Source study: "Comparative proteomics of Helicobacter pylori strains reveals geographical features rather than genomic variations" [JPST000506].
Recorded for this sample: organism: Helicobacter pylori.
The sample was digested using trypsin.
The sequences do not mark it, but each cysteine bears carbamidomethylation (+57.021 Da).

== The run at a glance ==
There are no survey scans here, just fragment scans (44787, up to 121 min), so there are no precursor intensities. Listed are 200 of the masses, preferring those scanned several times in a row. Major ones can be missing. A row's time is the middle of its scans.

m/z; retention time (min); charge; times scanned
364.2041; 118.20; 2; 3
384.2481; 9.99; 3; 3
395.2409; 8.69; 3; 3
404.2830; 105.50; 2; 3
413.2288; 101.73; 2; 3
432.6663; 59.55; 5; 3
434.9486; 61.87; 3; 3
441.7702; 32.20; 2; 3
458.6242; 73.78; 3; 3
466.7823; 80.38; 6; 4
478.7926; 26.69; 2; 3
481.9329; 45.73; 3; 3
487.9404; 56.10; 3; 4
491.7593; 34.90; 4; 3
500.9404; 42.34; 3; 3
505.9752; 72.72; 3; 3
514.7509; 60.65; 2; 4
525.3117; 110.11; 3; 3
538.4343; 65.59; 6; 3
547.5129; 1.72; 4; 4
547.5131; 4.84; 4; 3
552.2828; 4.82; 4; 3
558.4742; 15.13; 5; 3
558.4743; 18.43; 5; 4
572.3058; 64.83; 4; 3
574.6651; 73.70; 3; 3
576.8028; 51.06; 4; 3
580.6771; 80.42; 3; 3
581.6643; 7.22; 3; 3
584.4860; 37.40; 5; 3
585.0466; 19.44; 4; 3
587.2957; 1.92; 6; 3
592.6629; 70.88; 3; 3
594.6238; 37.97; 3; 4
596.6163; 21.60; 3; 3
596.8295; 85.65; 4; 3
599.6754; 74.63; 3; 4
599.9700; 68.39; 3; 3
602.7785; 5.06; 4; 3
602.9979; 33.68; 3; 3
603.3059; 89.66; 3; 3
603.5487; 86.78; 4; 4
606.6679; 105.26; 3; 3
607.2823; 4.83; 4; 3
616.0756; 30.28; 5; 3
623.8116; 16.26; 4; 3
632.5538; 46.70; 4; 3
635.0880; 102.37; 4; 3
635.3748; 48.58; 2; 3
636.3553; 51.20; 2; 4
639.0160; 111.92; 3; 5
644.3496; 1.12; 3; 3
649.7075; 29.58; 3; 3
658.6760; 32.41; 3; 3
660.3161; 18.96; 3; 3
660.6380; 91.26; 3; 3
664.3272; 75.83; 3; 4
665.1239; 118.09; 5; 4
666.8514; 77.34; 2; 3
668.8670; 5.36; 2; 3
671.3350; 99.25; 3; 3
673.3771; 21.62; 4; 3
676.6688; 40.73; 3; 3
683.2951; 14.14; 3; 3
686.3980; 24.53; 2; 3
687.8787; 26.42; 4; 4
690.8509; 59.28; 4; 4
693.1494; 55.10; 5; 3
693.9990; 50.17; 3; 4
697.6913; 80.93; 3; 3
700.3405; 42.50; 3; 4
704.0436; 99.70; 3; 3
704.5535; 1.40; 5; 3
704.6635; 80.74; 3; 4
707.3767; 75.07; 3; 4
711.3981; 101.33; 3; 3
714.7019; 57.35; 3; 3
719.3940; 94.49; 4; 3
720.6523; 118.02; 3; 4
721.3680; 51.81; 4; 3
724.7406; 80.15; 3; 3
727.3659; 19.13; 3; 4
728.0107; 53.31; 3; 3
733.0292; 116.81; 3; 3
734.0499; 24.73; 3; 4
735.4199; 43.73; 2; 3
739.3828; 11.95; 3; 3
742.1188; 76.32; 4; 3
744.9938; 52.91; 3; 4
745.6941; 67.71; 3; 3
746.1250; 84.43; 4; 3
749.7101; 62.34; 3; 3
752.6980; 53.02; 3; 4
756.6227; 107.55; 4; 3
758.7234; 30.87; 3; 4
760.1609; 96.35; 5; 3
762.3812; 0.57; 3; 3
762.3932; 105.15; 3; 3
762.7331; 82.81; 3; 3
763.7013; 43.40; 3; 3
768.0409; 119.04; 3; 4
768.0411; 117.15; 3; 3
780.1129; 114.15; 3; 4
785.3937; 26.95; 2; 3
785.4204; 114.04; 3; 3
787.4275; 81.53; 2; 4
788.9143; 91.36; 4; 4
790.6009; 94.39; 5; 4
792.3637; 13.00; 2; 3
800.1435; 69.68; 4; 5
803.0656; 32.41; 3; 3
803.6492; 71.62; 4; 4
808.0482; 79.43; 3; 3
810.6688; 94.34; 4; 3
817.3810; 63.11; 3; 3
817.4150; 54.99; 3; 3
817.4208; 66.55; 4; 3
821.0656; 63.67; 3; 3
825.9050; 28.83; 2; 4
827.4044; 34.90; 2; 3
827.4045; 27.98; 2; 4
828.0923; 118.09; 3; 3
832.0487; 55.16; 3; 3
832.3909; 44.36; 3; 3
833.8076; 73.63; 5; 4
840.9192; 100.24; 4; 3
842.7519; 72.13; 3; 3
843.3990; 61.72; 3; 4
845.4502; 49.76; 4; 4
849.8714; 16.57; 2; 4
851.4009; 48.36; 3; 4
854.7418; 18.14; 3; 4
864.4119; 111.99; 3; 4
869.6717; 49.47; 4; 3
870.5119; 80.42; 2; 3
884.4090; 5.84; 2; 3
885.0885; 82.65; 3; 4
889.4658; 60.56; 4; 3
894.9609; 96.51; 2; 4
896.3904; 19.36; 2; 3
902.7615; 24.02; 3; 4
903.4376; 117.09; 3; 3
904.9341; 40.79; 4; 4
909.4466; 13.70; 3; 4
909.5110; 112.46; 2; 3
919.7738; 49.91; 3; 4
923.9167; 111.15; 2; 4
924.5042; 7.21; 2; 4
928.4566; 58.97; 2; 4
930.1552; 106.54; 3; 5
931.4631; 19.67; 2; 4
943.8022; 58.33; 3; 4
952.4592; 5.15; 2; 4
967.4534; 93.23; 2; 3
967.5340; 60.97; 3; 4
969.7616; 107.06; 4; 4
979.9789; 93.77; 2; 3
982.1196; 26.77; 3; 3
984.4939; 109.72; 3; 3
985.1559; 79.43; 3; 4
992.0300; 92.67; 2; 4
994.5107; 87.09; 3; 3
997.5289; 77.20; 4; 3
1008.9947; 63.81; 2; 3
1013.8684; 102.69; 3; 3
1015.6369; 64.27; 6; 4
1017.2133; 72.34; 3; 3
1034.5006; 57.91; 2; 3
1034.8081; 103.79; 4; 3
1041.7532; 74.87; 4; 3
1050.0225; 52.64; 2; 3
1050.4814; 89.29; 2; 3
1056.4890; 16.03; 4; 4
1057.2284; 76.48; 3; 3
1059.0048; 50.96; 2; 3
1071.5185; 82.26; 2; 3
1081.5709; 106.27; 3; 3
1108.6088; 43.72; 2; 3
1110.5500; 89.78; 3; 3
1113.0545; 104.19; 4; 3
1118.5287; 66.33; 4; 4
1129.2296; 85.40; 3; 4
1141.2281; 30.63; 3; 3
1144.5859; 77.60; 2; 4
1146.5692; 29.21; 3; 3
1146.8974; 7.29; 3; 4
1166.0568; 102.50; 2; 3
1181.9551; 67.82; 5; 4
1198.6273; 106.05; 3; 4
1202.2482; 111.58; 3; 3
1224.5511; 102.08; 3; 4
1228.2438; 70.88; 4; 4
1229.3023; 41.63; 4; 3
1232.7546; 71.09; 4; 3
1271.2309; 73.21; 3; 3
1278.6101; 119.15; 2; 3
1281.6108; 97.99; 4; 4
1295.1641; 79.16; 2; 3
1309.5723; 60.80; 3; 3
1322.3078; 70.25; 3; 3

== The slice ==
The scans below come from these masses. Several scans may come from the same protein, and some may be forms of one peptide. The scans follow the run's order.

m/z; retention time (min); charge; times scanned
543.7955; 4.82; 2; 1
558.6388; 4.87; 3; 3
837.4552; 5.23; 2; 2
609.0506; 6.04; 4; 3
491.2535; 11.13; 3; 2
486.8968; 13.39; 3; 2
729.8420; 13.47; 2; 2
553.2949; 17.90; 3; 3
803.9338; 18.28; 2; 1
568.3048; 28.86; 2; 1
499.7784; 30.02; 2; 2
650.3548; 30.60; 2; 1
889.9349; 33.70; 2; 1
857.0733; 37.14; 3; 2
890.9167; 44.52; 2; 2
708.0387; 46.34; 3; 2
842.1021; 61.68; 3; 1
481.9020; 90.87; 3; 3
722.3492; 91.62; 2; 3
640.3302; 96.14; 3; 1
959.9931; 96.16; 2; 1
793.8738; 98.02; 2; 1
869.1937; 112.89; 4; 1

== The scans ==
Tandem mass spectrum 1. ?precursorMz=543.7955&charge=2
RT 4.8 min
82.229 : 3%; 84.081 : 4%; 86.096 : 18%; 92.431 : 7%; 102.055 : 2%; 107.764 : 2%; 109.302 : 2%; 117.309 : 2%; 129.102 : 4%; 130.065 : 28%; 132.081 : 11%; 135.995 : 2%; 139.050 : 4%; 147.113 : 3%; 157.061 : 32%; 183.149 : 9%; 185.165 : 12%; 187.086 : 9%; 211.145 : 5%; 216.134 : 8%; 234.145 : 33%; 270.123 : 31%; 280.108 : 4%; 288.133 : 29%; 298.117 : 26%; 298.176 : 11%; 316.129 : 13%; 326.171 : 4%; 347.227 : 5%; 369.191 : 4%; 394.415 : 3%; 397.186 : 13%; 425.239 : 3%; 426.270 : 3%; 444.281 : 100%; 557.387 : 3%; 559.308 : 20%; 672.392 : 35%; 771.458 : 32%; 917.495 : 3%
Candidate sequences:
- EWVLDPLSK, 0.99
Protein: DUF5644 domain-containing protein (F7218_01720, A0A7K1NYY0)
Fragment matches: 84.081 Imm-K-NH3 | 86.096 Imm-L/I | 102.055 a1+ | 129.102 y1-H2O+ | 147.113 y1+ | 183.149 int(PL-CO) | 211.145 int(PL) | 216.134 y2-H2O+ | 234.145 y2+ | 288.133 a2+ | 298.117 b2-H2O+ | 298.176 int(PLS) | 316.129 b2+ | 326.171 int(LDP) | 347.227 y3+ | 397.186 b3-H2O+ | 425.239 int(VLDP) | 426.270 y4-H2O+ | 444.281 y4+ | 559.308 y5+ | 672.392 y6+ | 771.458 y7+

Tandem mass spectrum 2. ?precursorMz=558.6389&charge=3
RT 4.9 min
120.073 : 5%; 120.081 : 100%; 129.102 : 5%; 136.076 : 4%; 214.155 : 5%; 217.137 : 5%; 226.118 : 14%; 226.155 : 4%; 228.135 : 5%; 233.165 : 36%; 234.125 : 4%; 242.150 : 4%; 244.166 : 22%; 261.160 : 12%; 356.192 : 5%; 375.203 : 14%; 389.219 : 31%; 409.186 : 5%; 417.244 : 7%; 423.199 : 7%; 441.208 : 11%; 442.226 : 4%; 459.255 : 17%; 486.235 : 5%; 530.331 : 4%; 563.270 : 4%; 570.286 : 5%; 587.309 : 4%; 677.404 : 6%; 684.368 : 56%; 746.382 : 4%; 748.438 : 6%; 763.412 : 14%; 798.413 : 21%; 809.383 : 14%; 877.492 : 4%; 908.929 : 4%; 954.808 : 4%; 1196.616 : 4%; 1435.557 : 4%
Candidate sequences:
- FIQINFINPQTNPK, 0.99
Protein: DUF5644 domain-containing protein (F7218_01720, A0A7K1NYY0)
Fragment matches: 120.081 Imm-F | 129.102 y1-H2O+ | 214.155 int(IQ-CO) | 226.118 int(PQ) | 226.155 y2-H2O+ | 228.135 int(IN) | 233.165 a2+ | 242.150 int(IQ) | 244.166 y2+ | 261.160 b2+ | 356.192 int(QIN) | 375.203 int(INF) | 389.219 b3+ | 441.208 int(NPQT) | 442.226 y4-NH3+ | 459.255 y4+ | 570.286 y5-NH3+ | 587.309 y5+ | 684.368 y6+ | 746.382 b6-NH3+ | 763.412 b6+ | 798.413 y7+

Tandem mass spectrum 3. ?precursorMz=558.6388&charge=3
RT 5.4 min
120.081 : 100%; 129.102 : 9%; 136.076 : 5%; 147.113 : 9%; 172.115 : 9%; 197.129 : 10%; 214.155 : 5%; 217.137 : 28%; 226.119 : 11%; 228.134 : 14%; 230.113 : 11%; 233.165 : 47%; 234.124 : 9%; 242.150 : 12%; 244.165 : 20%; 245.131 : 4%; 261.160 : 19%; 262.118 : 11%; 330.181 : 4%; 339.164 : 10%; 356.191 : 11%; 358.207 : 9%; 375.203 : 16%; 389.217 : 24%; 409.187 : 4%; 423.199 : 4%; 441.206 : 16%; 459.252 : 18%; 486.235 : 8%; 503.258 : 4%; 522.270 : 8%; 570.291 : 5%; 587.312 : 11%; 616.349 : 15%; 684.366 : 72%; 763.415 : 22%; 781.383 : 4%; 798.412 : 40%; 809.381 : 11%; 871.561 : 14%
Same precursor as scan 2. Recurring here: that scan's b2+, b3+, b6+, y2+, y4+, y5+, y6+ and y7+.
Candidate sequences:
- FIQINFINPQTNPK, 0.99
Protein: DUF5644 domain-containing protein (F7218_01720, A0A7K1NYY0)
Fragment matches: 120.081 Imm-F | 129.102 y1-H2O+ | 147.113 y1+ | 214.155 int(IQ-CO) | 226.119 int(PQ) | 228.134 int(IN) | 230.113 int(QT) | 233.165 a2+ | 234.124 int(NF-CO) | 242.150 int(IQ) | 244.165 y2+ | 261.160 b2+ | 262.118 int(NF) | 356.191 int(QIN) | 358.207 y3+ | 375.203 int(INF) | 389.217 b3+ | 441.206 int(NPQT) | 459.252 y4+ | 503.258 int(QINF) | 570.291 y5-NH3+ | 587.312 y5+ | 616.349 b5+ | 684.366 y6+ | 763.415 b6+ | 781.383 y7-NH3+ | 798.412 y7+

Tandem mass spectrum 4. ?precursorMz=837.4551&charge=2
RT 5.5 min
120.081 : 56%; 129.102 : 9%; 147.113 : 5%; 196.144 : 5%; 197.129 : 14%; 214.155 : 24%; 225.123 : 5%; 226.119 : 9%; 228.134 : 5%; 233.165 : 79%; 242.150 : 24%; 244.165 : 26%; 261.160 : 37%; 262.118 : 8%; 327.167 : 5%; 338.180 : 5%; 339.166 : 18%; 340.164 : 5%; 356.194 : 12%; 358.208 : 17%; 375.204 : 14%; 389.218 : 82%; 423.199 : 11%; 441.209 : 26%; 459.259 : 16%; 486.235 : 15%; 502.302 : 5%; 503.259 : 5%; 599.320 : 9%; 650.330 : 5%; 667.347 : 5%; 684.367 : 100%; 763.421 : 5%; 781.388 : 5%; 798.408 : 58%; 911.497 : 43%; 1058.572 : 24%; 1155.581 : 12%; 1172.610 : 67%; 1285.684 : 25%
Same neutral mass as scan 2, in a different charge state. Recurring here: that scan's b2+, b3+, b6+, y2+, y4+, y6+ and y7+.
Candidate sequences:
- FIQINFINPQTNPK, 0.99
Protein: DUF5644 domain-containing protein (F7218_01720, A0A7K1NYY0)
Fragment matches: 120.081 Imm-F | 129.102 y1-H2O+ | 147.113 y1+ | 214.155 int(IQ-CO) | 226.119 int(PQ) | 228.134 int(IN) | 233.165 a2+ | 242.150 int(IQ) | 244.165 y2+ | 261.160 b2+ | 262.118 int(NF) | 327.167 int(PQT) | 340.164 int(NPQ) | 356.194 int(QIN) | 358.208 y3+ | 375.204 int(INF) | 389.218 b3+ | 441.209 int(NPQT) | 459.259 y4+ | 502.302 b4+ | 503.259 int(QINF) | 599.320 b5-NH3+ | 667.347 y6-NH3+ | 684.367 y6+ | 763.421 b6+ | 781.388 y7-NH3+ | 798.408 y7+ | 911.497 y8+ | 1058.572 y9+ | 1155.581 y10-NH3+ | 1172.610 y10+ | 1285.684 y11+

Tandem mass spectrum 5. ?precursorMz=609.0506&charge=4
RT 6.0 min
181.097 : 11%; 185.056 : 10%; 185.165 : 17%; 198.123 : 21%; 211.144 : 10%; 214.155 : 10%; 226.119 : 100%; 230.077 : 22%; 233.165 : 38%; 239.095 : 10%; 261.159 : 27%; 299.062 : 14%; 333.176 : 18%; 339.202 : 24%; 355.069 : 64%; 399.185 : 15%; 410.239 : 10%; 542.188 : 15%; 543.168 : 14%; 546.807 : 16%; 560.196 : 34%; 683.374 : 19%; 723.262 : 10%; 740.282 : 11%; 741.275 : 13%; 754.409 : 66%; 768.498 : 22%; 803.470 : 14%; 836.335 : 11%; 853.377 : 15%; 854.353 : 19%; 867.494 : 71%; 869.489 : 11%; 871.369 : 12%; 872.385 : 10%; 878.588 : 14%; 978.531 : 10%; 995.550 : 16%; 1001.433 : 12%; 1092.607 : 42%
Candidate sequences:
- DNDNTPTLFLPQIALMAMGEKN, 0.60
Protein: DUF5644 domain-containing protein (F7218_01720, A0A7K1NYY0), if the peptide is right
Fragment matches: 230.077 b2+ | 261.159 y2+ | 339.202 int(LPQ) | 410.239 int(PQIA) | 542.188 b5-H2O+ | 543.168 b5-NH3+ | 560.196 b5+ | 740.282 b7-H2O+ | 741.275 b7-NH3+ | 853.377 b8-H2O+ | 854.353 b8-NH3+ | 871.369 b8+ | 872.385 b8+ isotope | 1001.433 b9-NH3+

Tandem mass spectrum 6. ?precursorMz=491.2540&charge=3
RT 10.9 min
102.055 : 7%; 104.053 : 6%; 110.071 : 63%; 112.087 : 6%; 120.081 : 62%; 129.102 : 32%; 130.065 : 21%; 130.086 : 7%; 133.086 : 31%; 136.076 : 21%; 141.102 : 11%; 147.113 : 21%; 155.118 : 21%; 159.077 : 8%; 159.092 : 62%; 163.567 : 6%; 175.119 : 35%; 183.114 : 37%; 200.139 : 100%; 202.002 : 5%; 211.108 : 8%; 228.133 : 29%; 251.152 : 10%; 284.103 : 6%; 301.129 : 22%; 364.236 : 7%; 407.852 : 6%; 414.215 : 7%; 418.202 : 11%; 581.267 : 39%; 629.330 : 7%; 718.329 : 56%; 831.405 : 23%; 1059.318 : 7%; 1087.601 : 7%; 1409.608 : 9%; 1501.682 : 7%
Candidate sequences:
- NLWNLIHYGGER, 0.99
Protein: Toxin (F7218_05675, A0A7K1P1H8)
Fragment matches: 102.055 Imm-E | 110.071 Imm-H | 112.087 Imm-R-NH3 | 136.076 Imm-Y | 159.092 Imm-W | 175.119 y1+ | 200.139 a2+ | 211.108 b2-NH3+ | 228.133 b2+ | 251.152 int(IH) | 301.129 int(WN) | 364.236 int(LIH) | 414.215 b3+ | 418.202 y4+ | 581.267 y5+ | 718.329 y6+ | 831.405 y7+

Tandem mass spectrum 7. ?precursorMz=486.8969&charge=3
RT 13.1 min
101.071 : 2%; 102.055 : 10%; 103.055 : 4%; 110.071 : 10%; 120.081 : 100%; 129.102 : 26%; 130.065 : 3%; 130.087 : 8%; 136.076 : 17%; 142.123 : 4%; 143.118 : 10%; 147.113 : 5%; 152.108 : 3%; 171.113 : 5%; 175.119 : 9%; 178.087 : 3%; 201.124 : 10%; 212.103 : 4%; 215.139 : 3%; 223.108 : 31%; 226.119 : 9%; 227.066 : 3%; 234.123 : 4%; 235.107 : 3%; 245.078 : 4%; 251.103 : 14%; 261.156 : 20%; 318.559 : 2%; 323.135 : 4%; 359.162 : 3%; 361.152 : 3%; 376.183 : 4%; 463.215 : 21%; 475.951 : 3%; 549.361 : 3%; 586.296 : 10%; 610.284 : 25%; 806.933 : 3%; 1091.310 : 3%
Candidate sequences:
- SYAGLEDIFSDNK, 0.99
Protein: a variant or close relative of Thiol:disulfide interchange protein (EGV97_06740, A0A4Y4XIH2)
Fragment matches: 102.055 Imm-E | 120.081 Imm-F | 129.102 y1-H2O+ | 130.087 y1-NH3+ | 136.076 Imm-Y | 143.118 int(GL-CO) | 147.113 y1+ | 171.113 int(GL) | 223.108 a2+ | 227.066 int(ED-H2O) | 235.107 int(YA) | 245.078 int(ED) | 251.103 b2+ | 261.156 y2+ | 361.152 b4-H2O+ | 376.183 y3+ | 463.215 y4+ | 610.284 y5+

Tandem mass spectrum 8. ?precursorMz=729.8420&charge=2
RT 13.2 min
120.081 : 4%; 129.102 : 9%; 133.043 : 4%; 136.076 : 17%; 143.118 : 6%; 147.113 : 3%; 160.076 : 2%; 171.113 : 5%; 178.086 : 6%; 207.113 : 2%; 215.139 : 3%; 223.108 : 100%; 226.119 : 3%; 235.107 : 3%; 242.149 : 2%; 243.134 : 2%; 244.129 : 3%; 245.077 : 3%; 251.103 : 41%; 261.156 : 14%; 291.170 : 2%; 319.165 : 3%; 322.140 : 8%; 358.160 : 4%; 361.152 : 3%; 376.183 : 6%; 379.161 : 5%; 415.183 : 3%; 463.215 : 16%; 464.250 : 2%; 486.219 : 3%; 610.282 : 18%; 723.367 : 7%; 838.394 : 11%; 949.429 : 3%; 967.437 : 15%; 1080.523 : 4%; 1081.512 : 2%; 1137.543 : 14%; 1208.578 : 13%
The same neutral mass as scan 7, in a different charge state and at about the same time. The peaks in common include scan 7's b2+, y1+, y2+, y3+, y4+ and y5+.
Candidate sequences:
- SYAGLEDIFSDNK, 0.99
Protein: a variant or close relative of Thiol:disulfide interchange protein (EGV97_06740, A0A4Y4XIH2)
Fragment matches: 120.081 Imm-F | 129.102 y1-H2O+ | 136.076 Imm-Y | 143.118 int(GL-CO) | 147.113 y1+ | 171.113 int(GL) | 207.113 int(YA-CO) | 215.139 int(LE-CO) | 223.108 a2+ | 235.107 int(YA) | 242.149 int(AGL) | 243.134 int(LE) | 244.129 y2-NH3+ | 245.077 int(ED) | 251.103 b2+ | 261.156 y2+ | 322.140 b3+ | 358.160 int(LED) | 361.152 b4-H2O+ | 376.183 y3+ | 379.161 b4+ | 415.183 int(GLED) | 463.215 y4+ | 610.282 y5+ | 723.367 y6+ | 838.394 y7+ | 949.429 y8-H2O+ | 967.437 y8+ | 1080.523 y9+ | 1081.512 y9+ isotope | 1137.543 y10+ | 1208.578 y11+

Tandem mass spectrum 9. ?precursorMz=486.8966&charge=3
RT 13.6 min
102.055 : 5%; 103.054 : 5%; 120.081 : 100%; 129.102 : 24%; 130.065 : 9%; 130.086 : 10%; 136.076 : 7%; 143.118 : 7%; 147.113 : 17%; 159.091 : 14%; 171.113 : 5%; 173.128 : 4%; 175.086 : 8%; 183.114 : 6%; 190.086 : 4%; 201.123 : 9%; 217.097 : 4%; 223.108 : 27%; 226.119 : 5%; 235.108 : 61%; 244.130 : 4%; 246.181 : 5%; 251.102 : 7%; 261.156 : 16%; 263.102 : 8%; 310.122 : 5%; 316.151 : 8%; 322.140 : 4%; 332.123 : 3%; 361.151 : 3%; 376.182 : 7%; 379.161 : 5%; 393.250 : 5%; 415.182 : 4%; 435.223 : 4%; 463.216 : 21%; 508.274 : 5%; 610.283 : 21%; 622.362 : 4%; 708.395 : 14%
The same precursor as scan 7. Recurring here: that scan's b2+, y1+, y2+, y3+, y4+ and y5+.
Candidate sequences:
- SYAGLEDIFSDNK, 0.99
Protein: a variant or close relative of Thiol:disulfide interchange protein (EGV97_06740, A0A4Y4XIH2)
Fragment matches: 102.055 Imm-E | 120.081 Imm-F | 129.102 y1-H2O+ | 130.086 y1-NH3+ | 136.076 Imm-Y | 143.118 int(GL-CO) | 147.113 y1+ | 171.113 int(GL) | 223.108 a2+ | 235.108 int(YA) | 244.130 y2-NH3+ | 251.102 b2+ | 261.156 y2+ | 322.140 b3+ | 361.151 b4-H2O+ | 376.182 y3+ | 379.161 b4+ | 415.182 int(GLED) | 463.216 y4+ | 610.283 y5+

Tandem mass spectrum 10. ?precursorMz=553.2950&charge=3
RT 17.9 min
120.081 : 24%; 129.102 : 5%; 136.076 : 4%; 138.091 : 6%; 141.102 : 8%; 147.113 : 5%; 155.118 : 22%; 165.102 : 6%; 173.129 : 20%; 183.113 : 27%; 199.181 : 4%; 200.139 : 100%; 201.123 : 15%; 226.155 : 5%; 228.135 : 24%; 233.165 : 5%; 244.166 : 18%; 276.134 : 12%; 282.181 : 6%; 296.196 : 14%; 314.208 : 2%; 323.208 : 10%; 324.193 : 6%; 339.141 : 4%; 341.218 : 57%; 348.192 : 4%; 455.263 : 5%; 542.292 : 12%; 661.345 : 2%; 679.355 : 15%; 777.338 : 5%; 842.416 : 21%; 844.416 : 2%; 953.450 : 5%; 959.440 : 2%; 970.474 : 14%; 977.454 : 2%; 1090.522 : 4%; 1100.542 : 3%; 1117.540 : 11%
Candidate sequences:
- NLLSLFQYHSNPPK, 0.99
Protein: a variant or close relative of DUF5644 domain-containing protein (F7218_01720, A0A7K1NYY0)
Fragment matches: 120.081 Imm-F | 129.102 y1-H2O+ | 136.076 Imm-Y | 147.113 y1+ | 173.129 int(LS-CO) | 183.113 int(LS-H2O) | 200.139 a2+ | 201.123 int(LS) | 226.155 y2-H2O+ | 228.135 b2+ | 244.166 y2+ | 276.134 int(FQ) | 296.196 int(LLS-H2O) | 314.208 int(LLS) | 323.208 b3-H2O+ | 324.193 b3-NH3+ | 339.141 int(HSN) | 341.218 b3+ | 348.192 int(SLF) | 455.263 y4+ | 542.292 y5+ | 661.345 y6-H2O+ | 679.355 y6+ | 842.416 y7+ | 953.450 y8-NH3+ | 970.474 y8+ | 1117.540 y9+

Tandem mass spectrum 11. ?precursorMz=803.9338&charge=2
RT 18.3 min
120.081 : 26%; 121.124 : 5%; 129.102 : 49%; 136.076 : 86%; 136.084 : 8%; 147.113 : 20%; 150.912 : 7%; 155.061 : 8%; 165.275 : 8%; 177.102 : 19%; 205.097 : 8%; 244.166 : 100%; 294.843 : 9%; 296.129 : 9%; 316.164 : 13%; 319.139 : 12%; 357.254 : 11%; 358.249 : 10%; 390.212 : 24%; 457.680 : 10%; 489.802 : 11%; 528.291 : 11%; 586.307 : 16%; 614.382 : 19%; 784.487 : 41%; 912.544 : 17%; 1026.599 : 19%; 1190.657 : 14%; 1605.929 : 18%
Candidate sequences:
- GFGGVYNQGLGSILPK, 0.99
Protein: Toxin (F7218_05675, A0A7K1P1H8)
Fragment matches: 120.081 Imm-F | 129.102 y1-H2O+ | 136.076 Imm-Y | 147.113 y1+ | 177.102 a2+ | 205.097 b2+ | 244.166 y2+ | 319.139 b4+ | 357.254 y3+ | 614.382 y6+ | 784.487 y8+ | 912.544 y9+ | 1026.599 y10+

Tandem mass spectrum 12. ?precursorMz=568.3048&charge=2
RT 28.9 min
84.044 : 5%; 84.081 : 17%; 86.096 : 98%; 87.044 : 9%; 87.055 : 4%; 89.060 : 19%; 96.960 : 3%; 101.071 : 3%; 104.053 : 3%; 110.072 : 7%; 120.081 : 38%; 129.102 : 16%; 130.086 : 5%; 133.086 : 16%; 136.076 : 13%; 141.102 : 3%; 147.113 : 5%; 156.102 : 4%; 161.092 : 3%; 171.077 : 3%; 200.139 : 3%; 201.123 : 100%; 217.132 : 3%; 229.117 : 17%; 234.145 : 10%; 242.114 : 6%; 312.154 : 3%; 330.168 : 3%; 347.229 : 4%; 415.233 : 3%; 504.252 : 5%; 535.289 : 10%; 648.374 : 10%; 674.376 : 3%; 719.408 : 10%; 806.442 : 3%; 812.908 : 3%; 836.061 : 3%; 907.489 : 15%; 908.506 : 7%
Candidate sequences:
- DITSALGMLSK, 0.99
Protein: Toxin (F7218_05675, A0A7K1P1H8)
Fragment matches: 84.081 Imm-K-NH3 | 86.096 Imm-L/I | 104.053 Imm-M | 129.102 y1-H2O+ | 130.086 y1-NH3+ | 147.113 y1+ | 201.123 a2+ | 229.117 b2+ | 234.145 y2+ | 312.154 b3-H2O+ | 330.168 b3+ | 347.229 y3+ | 415.233 int(LGML) | 535.289 y5+ | 648.374 y6+ | 719.408 y7+ | 806.442 y8+ | 907.489 y9+ | 908.506 y9+ isotope

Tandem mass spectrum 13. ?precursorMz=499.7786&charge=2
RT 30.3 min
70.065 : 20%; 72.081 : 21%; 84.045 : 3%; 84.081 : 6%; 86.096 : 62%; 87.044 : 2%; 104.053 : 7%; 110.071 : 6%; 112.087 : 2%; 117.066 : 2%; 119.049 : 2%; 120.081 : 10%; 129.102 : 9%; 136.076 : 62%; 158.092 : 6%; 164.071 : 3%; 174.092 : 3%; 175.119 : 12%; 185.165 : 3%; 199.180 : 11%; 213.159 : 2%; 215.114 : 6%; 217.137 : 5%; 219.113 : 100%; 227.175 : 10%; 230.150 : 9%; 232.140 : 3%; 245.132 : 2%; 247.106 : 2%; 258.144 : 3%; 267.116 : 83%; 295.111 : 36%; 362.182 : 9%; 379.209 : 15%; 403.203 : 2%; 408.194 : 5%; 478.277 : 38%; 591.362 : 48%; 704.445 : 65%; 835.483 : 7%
Candidate sequences:
- YMLLVFGR, 0.99
Protein: Thiol:disulfide interchange protein (EGV97_06740, A0A4Y4XIH2)
Fragment matches: 72.081 Imm-V | 86.096 Imm-L/I | 104.053 Imm-M | 112.087 Imm-R-NH3 | 120.081 Imm-F | 136.076 Imm-Y | 158.092 y1-NH3+ | 175.119 y1+ | 185.165 int(LV-CO) | 199.180 int(LL-CO) | 213.159 int(LV) | 215.114 y2-NH3+ | 217.137 int(ML-CO) | 227.175 int(LL) | 232.140 y2+ | 245.132 int(ML) | 267.116 a2+ | 295.111 b2+ | 362.182 y3-NH3+ | 379.209 y3+ | 408.194 b3+ | 478.277 y4+ | 591.362 y5+ | 704.445 y6+ | 835.483 y7+

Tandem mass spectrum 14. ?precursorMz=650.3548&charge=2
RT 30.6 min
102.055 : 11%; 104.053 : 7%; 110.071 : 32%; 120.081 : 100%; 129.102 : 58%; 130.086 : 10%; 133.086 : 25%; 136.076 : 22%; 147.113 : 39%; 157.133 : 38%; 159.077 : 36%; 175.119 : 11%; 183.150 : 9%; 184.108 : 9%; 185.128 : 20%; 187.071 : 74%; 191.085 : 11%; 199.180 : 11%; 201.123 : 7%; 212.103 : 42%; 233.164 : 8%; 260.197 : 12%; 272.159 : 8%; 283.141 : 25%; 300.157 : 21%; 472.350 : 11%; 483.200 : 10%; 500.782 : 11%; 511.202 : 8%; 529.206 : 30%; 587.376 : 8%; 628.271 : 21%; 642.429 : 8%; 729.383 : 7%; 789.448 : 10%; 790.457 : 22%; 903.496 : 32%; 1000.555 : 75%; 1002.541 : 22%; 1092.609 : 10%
Candidate sequences:
- DAIPNAMDVILK, 0.99
Protein: Toxin (F7218_05675, A0A7K1P1H8)
Fragment matches: 104.053 Imm-M | 129.102 y1-H2O+ | 130.086 y1-NH3+ | 147.113 y1+ | 159.077 a2+ | 187.071 b2+ | 260.197 y2+ | 272.159 a3+ | 283.141 int(PNA) | 300.157 b3+ | 472.350 y4+ | 500.782 y9++ | 529.206 int(PNAMD) | 587.376 y5+ | 628.271 int(PNAMDV) | 789.448 y7+ | 903.496 y8+ | 1000.555 y9+

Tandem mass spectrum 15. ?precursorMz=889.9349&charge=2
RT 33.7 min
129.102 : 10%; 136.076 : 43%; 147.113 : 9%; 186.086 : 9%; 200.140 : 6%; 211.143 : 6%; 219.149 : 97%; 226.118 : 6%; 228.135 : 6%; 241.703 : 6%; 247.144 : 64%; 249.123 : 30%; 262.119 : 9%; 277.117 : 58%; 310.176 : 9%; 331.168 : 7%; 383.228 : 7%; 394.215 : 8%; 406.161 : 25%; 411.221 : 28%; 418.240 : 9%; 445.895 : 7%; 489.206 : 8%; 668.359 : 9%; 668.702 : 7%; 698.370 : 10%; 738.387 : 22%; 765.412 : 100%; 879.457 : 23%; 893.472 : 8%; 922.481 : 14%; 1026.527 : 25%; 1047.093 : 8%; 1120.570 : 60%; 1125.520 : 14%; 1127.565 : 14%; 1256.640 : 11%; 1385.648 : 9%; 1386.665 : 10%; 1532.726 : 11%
Candidate sequences:
- FVFEETFNPGSITYK, 0.99
Protein: a variant or close relative of Toxin (F7218_05675, A0A7K1P1H8)
Fragment matches: 129.102 y1-H2O+ | 136.076 Imm-Y | 147.113 y1+ | 219.149 a2+ | 247.144 b2+ | 249.123 int(TF) | 262.119 int(FN) | 277.117 int(FE) | 310.176 y2+ | 394.215 b3+ | 406.161 int(FEE) | 411.221 y3+ | 668.359 y6+ | 765.412 y7+ | 879.457 y8+ | 1026.527 y9+ | 1127.565 y10+ | 1385.648 y12+ | 1386.665 y12+ isotope | 1532.726 y13+

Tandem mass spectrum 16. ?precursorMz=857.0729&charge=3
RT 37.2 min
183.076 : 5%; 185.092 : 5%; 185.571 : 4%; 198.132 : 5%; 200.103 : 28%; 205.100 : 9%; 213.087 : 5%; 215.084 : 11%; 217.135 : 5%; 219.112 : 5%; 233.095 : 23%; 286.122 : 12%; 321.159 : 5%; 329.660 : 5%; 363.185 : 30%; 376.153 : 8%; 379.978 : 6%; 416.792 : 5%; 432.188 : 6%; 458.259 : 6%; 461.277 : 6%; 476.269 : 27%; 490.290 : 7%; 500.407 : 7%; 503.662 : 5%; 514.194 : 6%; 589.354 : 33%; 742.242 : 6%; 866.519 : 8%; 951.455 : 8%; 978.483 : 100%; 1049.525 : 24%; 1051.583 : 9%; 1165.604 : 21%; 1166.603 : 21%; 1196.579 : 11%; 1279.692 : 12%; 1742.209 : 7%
Candidate sequences:
- ETYSSVQGVYTSAFAPYNNAMIR, 0.60
Protein: Cag pathogenicity island protein Cagb (cagb, D3XNT2), if the peptide is right
Fragment matches: 213.087 b2-H2O+ | 376.153 b3-H2O+ | 490.290 y4+ | 951.455 b9+ | 978.483 y8+ | 1049.525 y9+ | 1196.579 y10+

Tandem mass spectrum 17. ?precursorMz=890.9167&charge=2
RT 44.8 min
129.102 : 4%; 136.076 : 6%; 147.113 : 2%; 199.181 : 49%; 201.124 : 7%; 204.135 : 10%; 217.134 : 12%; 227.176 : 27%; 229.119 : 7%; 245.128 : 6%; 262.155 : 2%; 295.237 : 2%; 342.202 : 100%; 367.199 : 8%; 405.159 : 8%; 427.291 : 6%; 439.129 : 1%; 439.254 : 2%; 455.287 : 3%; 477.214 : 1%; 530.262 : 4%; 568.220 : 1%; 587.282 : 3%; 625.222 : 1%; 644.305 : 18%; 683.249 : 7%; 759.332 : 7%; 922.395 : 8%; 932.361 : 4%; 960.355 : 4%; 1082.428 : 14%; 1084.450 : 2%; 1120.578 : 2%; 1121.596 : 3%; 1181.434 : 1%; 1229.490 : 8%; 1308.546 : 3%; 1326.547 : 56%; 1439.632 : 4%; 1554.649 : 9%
Candidate sequences:
- IIDLPFCYDGGYYGK, 0.99
Protein: DUF5644 domain-containing protein (F7218_01720, A0A7K1NYY0)
Fragment matches: 129.102 y1-H2O+ | 136.076 Imm-Y | 147.113 y1+ | 199.181 a2+ | 201.124 int(ID-CO) | 204.135 y2+ | 217.134 int(PF-CO) | 227.176 b2+ | 229.119 int(ID) | 245.128 int(PF) | 342.202 b3+ | 367.199 y3+ | 405.159 int(PFC) | 427.291 a4+ | 439.129 int(CYD) | 439.254 int(IDLP) | 455.287 b4+ | 530.262 y4+ | 568.220 int(PFCY) | 587.282 y5+ | 644.305 y6+ | 683.249 int(PFCYD) | 759.332 y7+ | 922.395 y8+ | 1082.428 y9+ | 1229.490 y10+ | 1308.546 y11-H2O+ | 1326.547 y11+ | 1439.632 y12+ | 1554.649 y13+

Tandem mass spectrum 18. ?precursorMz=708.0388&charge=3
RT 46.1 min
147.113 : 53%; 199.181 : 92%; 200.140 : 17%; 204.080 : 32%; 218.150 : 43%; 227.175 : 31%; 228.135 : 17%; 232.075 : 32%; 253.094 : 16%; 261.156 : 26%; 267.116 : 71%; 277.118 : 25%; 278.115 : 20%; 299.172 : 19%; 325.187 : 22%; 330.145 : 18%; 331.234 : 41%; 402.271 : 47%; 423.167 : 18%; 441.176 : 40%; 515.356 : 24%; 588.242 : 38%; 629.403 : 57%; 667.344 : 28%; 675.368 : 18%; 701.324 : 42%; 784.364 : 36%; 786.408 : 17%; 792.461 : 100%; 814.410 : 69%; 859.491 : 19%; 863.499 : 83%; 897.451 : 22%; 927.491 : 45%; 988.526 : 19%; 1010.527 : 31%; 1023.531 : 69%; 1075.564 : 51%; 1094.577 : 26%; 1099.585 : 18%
Candidate sequences:
- IISTHDFLTACAYNLALAK, 0.99
Protein: a variant or close relative of DUF5644 domain-containing protein (F7218_01720, A0A7K1NYY0)
Fragment matches: 147.113 y1+ | 199.181 a2+ | 200.140 y2-H2O+ | 204.080 int(AC-CO) | 218.150 y2+ | 227.175 b2+ | 228.135 int(NL) | 232.075 int(AC) | 253.094 int(HD) | 261.156 int(FL) | 278.115 int(YN) | 299.172 int(NLA) | 331.234 y3+ | 402.271 y4+ | 441.176 int(STHD) | 515.356 y5+ | 629.403 y6+ | 667.344 b6+ | 786.408 a7+ | 792.461 y7+ | 814.410 b7+ | 863.499 y8+ | 927.491 b8+ | 1010.527 b9-H2O+ | 1023.531 y9+ | 1094.577 y10+ | 1099.585 b10+

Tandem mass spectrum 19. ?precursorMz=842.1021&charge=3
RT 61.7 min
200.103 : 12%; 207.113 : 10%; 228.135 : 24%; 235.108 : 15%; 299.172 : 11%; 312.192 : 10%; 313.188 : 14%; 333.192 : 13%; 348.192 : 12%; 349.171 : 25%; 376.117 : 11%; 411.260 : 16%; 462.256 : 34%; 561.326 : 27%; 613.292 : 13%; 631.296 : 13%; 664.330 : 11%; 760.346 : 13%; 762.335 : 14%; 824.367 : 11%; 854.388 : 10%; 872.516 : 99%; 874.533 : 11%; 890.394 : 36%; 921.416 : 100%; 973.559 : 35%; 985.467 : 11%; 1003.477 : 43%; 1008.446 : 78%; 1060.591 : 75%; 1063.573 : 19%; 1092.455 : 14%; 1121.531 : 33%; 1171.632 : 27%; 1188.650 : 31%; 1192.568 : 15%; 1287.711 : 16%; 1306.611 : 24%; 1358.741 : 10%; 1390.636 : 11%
Candidate sequences:
- MSTEELAQIYAVQSTPTIVLSDK, 0.99
Protein: Thiol:disulfide interchange protein (EGV97_06740, A0A4Y4XIH2)
Fragment matches: 200.103 int(AQ) | 207.113 int(YA-CO) | 228.135 int(VQ) | 235.108 int(YA) | 299.172 int(AVQ) | 312.192 int(PTI) | 313.188 int(LAQ) | 348.192 int(IYA) | 349.171 y3+ | 411.260 int(PTIV) | 462.256 y4+ | 561.326 y5+ | 762.335 b7+ | 872.516 y8+ | 890.394 b8+ | 973.559 y9+ | 985.467 b9-H2O+ | 1003.477 b9+ | 1060.591 y10+ | 1171.632 y11-NH3+ | 1188.650 y11+ | 1287.711 y12+

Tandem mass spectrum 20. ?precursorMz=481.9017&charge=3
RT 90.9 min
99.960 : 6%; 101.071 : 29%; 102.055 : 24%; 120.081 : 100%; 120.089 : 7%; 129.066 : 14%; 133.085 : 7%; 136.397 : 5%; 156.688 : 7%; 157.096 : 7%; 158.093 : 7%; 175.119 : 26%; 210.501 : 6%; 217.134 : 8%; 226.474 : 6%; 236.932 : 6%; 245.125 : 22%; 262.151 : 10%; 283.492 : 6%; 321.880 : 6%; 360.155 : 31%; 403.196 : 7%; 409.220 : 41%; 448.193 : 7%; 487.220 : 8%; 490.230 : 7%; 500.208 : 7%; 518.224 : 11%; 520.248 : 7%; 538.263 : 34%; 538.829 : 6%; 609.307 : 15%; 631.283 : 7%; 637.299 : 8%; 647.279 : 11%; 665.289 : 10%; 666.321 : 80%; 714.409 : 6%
Candidate sequences:
- SPFDAFLGAEFSR, 0.99
Protein: DUF5644 domain-containing protein (F7218_01720, A0A7K1NYY0)
Fragment matches: 101.071 int(GA-CO) | 102.055 Imm-E | 120.081 Imm-F | 129.066 int(GA) | 157.096 a2+ | 158.093 y1-NH3+ | 175.119 y1+ | 245.125 y2-NH3+ | 262.151 y2+ | 360.155 int(PFD) | 409.220 y3+ | 490.230 a5+ | 518.224 b5+ | 520.248 y4-H2O+ | 538.263 y4+ | 637.299 a6+ | 647.279 b6-H2O+ | 665.289 b6+ | 666.321 y6+

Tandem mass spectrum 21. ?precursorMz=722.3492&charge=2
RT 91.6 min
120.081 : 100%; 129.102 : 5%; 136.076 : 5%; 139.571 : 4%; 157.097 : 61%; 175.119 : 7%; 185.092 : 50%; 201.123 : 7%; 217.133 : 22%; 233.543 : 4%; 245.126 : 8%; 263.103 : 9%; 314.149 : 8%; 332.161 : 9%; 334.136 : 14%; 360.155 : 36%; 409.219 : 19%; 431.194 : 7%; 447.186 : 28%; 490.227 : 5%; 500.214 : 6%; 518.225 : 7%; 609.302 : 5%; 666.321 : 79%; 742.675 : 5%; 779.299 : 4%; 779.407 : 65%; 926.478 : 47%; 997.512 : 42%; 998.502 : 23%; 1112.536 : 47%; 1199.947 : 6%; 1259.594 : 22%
Same neutral mass as scan 20, at another charge. The peaks in common include that scan's b5+, y1+, y3+ and y6+.
Candidate sequences:
- SPFDAFLGAEFSR, 0.99
Protein: DUF5644 domain-containing protein (F7218_01720, A0A7K1NYY0)
Fragment matches: 120.081 Imm-F | 157.097 a2+ | 175.119 y1+ | 185.092 b2+ | 245.126 y2-NH3+ | 263.103 int(FD) | 314.149 b3-H2O+ | 332.161 b3+ | 334.136 int(FDA) | 360.155 int(PFD) | 409.219 y3+ | 431.194 int(PFDA) | 447.186 b4+ | 490.227 a5+ | 500.214 b5-H2O+ | 518.225 b5+ | 609.302 y5+ | 666.321 y6+ | 779.407 y7+ | 926.478 y8+ | 997.512 y9+ | 998.502 y9+ isotope | 1112.536 y10+ | 1259.594 y11+

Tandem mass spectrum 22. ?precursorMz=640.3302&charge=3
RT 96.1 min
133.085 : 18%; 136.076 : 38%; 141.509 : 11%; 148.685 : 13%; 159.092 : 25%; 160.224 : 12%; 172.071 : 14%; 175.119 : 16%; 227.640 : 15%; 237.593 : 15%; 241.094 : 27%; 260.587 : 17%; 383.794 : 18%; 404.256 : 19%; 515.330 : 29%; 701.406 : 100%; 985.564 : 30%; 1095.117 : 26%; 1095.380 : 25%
Candidate sequences:
- NGSIAYNDVGNLWNIIR, 0.90
Protein: a variant or close relative of Toxin (F7218_05675, A0A7K1P1H8)
Fragment matches: 136.076 Imm-Y | 159.092 Imm-W | 172.071 b2+ | 175.119 y1+ | 241.094 b3-H2O+ | 515.330 y4+ | 701.406 y5+ | 985.564 y8+

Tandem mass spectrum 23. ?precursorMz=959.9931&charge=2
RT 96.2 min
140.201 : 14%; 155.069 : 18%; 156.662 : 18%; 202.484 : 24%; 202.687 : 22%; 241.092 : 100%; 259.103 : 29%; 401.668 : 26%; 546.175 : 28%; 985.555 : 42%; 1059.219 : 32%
Candidate sequences:
- NGSIAYNDVGNLWNIIR, 0.60
Protein: a variant or close relative of Toxin (F7218_05675, A0A7K1P1H8), if the peptide is right
Fragment matches: 241.092 b3-H2O+ | 259.103 b3+ | 985.555 y8+

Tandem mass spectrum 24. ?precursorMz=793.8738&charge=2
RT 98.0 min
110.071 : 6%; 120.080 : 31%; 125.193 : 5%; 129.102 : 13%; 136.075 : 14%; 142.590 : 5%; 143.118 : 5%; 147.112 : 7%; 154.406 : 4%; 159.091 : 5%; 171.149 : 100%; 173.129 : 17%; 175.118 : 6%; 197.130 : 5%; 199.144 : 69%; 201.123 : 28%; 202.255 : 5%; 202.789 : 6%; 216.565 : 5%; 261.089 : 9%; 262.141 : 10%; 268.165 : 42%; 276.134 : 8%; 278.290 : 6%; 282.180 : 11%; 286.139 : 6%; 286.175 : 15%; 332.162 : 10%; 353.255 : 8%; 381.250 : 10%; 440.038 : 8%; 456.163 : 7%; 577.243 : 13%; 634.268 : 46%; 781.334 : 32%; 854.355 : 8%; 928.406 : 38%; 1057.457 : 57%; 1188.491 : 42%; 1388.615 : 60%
Candidate sequences:
- VVSLMEFFGGEEDK, 0.99
Protein: Cag pathogenicity island protein Cagb (cagb, D3XNT2)
Fragment matches: 120.080 Imm-F | 129.102 y1-H2O+ | 147.112 y1+ | 171.149 a2+ | 173.129 int(SL-CO) | 199.144 b2+ | 201.123 int(SL) | 261.089 int(ME) | 262.141 y2+ | 268.165 b3-H2O+ | 286.175 b3+ | 332.162 int(SLM) | 381.250 b4-H2O+ | 577.243 y5+ | 634.268 y6+ | 781.334 y7+ | 928.406 y8+ | 1057.457 y9+ | 1188.491 y10+ | 1388.615 y12+

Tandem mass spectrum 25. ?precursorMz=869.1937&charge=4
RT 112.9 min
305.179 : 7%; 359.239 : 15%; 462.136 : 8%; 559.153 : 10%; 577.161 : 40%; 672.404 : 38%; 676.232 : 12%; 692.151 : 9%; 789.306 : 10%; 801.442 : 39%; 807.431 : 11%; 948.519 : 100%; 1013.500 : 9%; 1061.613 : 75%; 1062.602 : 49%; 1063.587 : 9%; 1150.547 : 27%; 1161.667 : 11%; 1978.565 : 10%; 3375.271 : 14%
Candidate sequences: no peptide assigned

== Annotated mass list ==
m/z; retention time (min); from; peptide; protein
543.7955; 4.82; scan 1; EWVLDPLSK; DUF5644 domain-containing protein (A0A7K1NYY0)
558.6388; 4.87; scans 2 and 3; FIQINFINPQTNPK; DUF5644 domain-containing protein (A0A7K1NYY0)
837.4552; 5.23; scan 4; FIQINFINPQTNPK; DUF5644 domain-containing protein (A0A7K1NYY0)
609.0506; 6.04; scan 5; DNDNTPTLFLPQIALMAMGEKN (uncertain); DUF5644 domain-containing protein (A0A7K1NYY0), if the peptide is right
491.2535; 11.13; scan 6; NLWNLIHYGGER; Toxin (A0A7K1P1H8)
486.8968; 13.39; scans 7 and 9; SYAGLEDIFSDNK; a variant or close relative of Thiol:disulfide interchange protein (A0A4Y4XIH2)
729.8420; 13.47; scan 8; SYAGLEDIFSDNK; a variant or close relative of Thiol:disulfide interchange protein (A0A4Y4XIH2)
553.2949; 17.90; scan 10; NLLSLFQYHSNPPK; a variant or close relative of DUF5644 domain-containing protein (A0A7K1NYY0)
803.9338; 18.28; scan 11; GFGGVYNQGLGSILPK; Toxin (A0A7K1P1H8)
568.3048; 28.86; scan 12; DITSALGMLSK; Toxin (A0A7K1P1H8)
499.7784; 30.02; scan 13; YMLLVFGR; Thiol:disulfide interchange protein (A0A4Y4XIH2)
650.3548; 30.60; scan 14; DAIPNAMDVILK; Toxin (A0A7K1P1H8)
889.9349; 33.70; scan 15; FVFEETFNPGSITYK; a variant or close relative of Toxin (A0A7K1P1H8)
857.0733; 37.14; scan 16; ETYSSVQGVYTSAFAPYNNAMIR (uncertain); cagb, if the peptide is right
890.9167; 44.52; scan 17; IIDLPFCYDGGYYGK; DUF5644 domain-containing protein (A0A7K1NYY0)
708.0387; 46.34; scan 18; IISTHDFLTACAYNLALAK; a variant or close relative of DUF5644 domain-containing protein (A0A7K1NYY0)
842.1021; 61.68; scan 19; MSTEELAQIYAVQSTPTIVLSDK; Thiol:disulfide interchange protein (A0A4Y4XIH2)
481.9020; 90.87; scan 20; SPFDAFLGAEFSR; DUF5644 domain-containing protein (A0A7K1NYY0)
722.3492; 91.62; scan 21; SPFDAFLGAEFSR; DUF5644 domain-containing protein (A0A7K1NYY0)
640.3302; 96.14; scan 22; NGSIAYNDVGNLWNIIR; a variant or close relative of Toxin (A0A7K1P1H8)
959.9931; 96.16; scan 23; NGSIAYNDVGNLWNIIR (uncertain); a variant or close relative of Toxin (A0A7K1P1H8), if the peptide is right
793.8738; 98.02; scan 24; VVSLMEFFGGEEDK; cagb
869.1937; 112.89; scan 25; not assigned; -

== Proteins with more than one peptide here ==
- Scans 1, 2, 3, 4, 10, 17, 18, 20 and 21: 6 peptides of DUF5644 domain-containing protein (F7218_01720, A0A7K1NYY0) or of its close relatives. Scan 5 may belong here too.
- Scans 6, 11, 12, 14, 15 and 22: 6 peptides of Toxin (F7218_05675, A0A7K1P1H8) or of its close relatives. Scan 23 may belong here too.
- Scans 7, 8, 9, 13 and 19: 3 peptides of Thiol:disulfide interchange protein (EGV97_06740, A0A4Y4XIH2) or of its close relatives.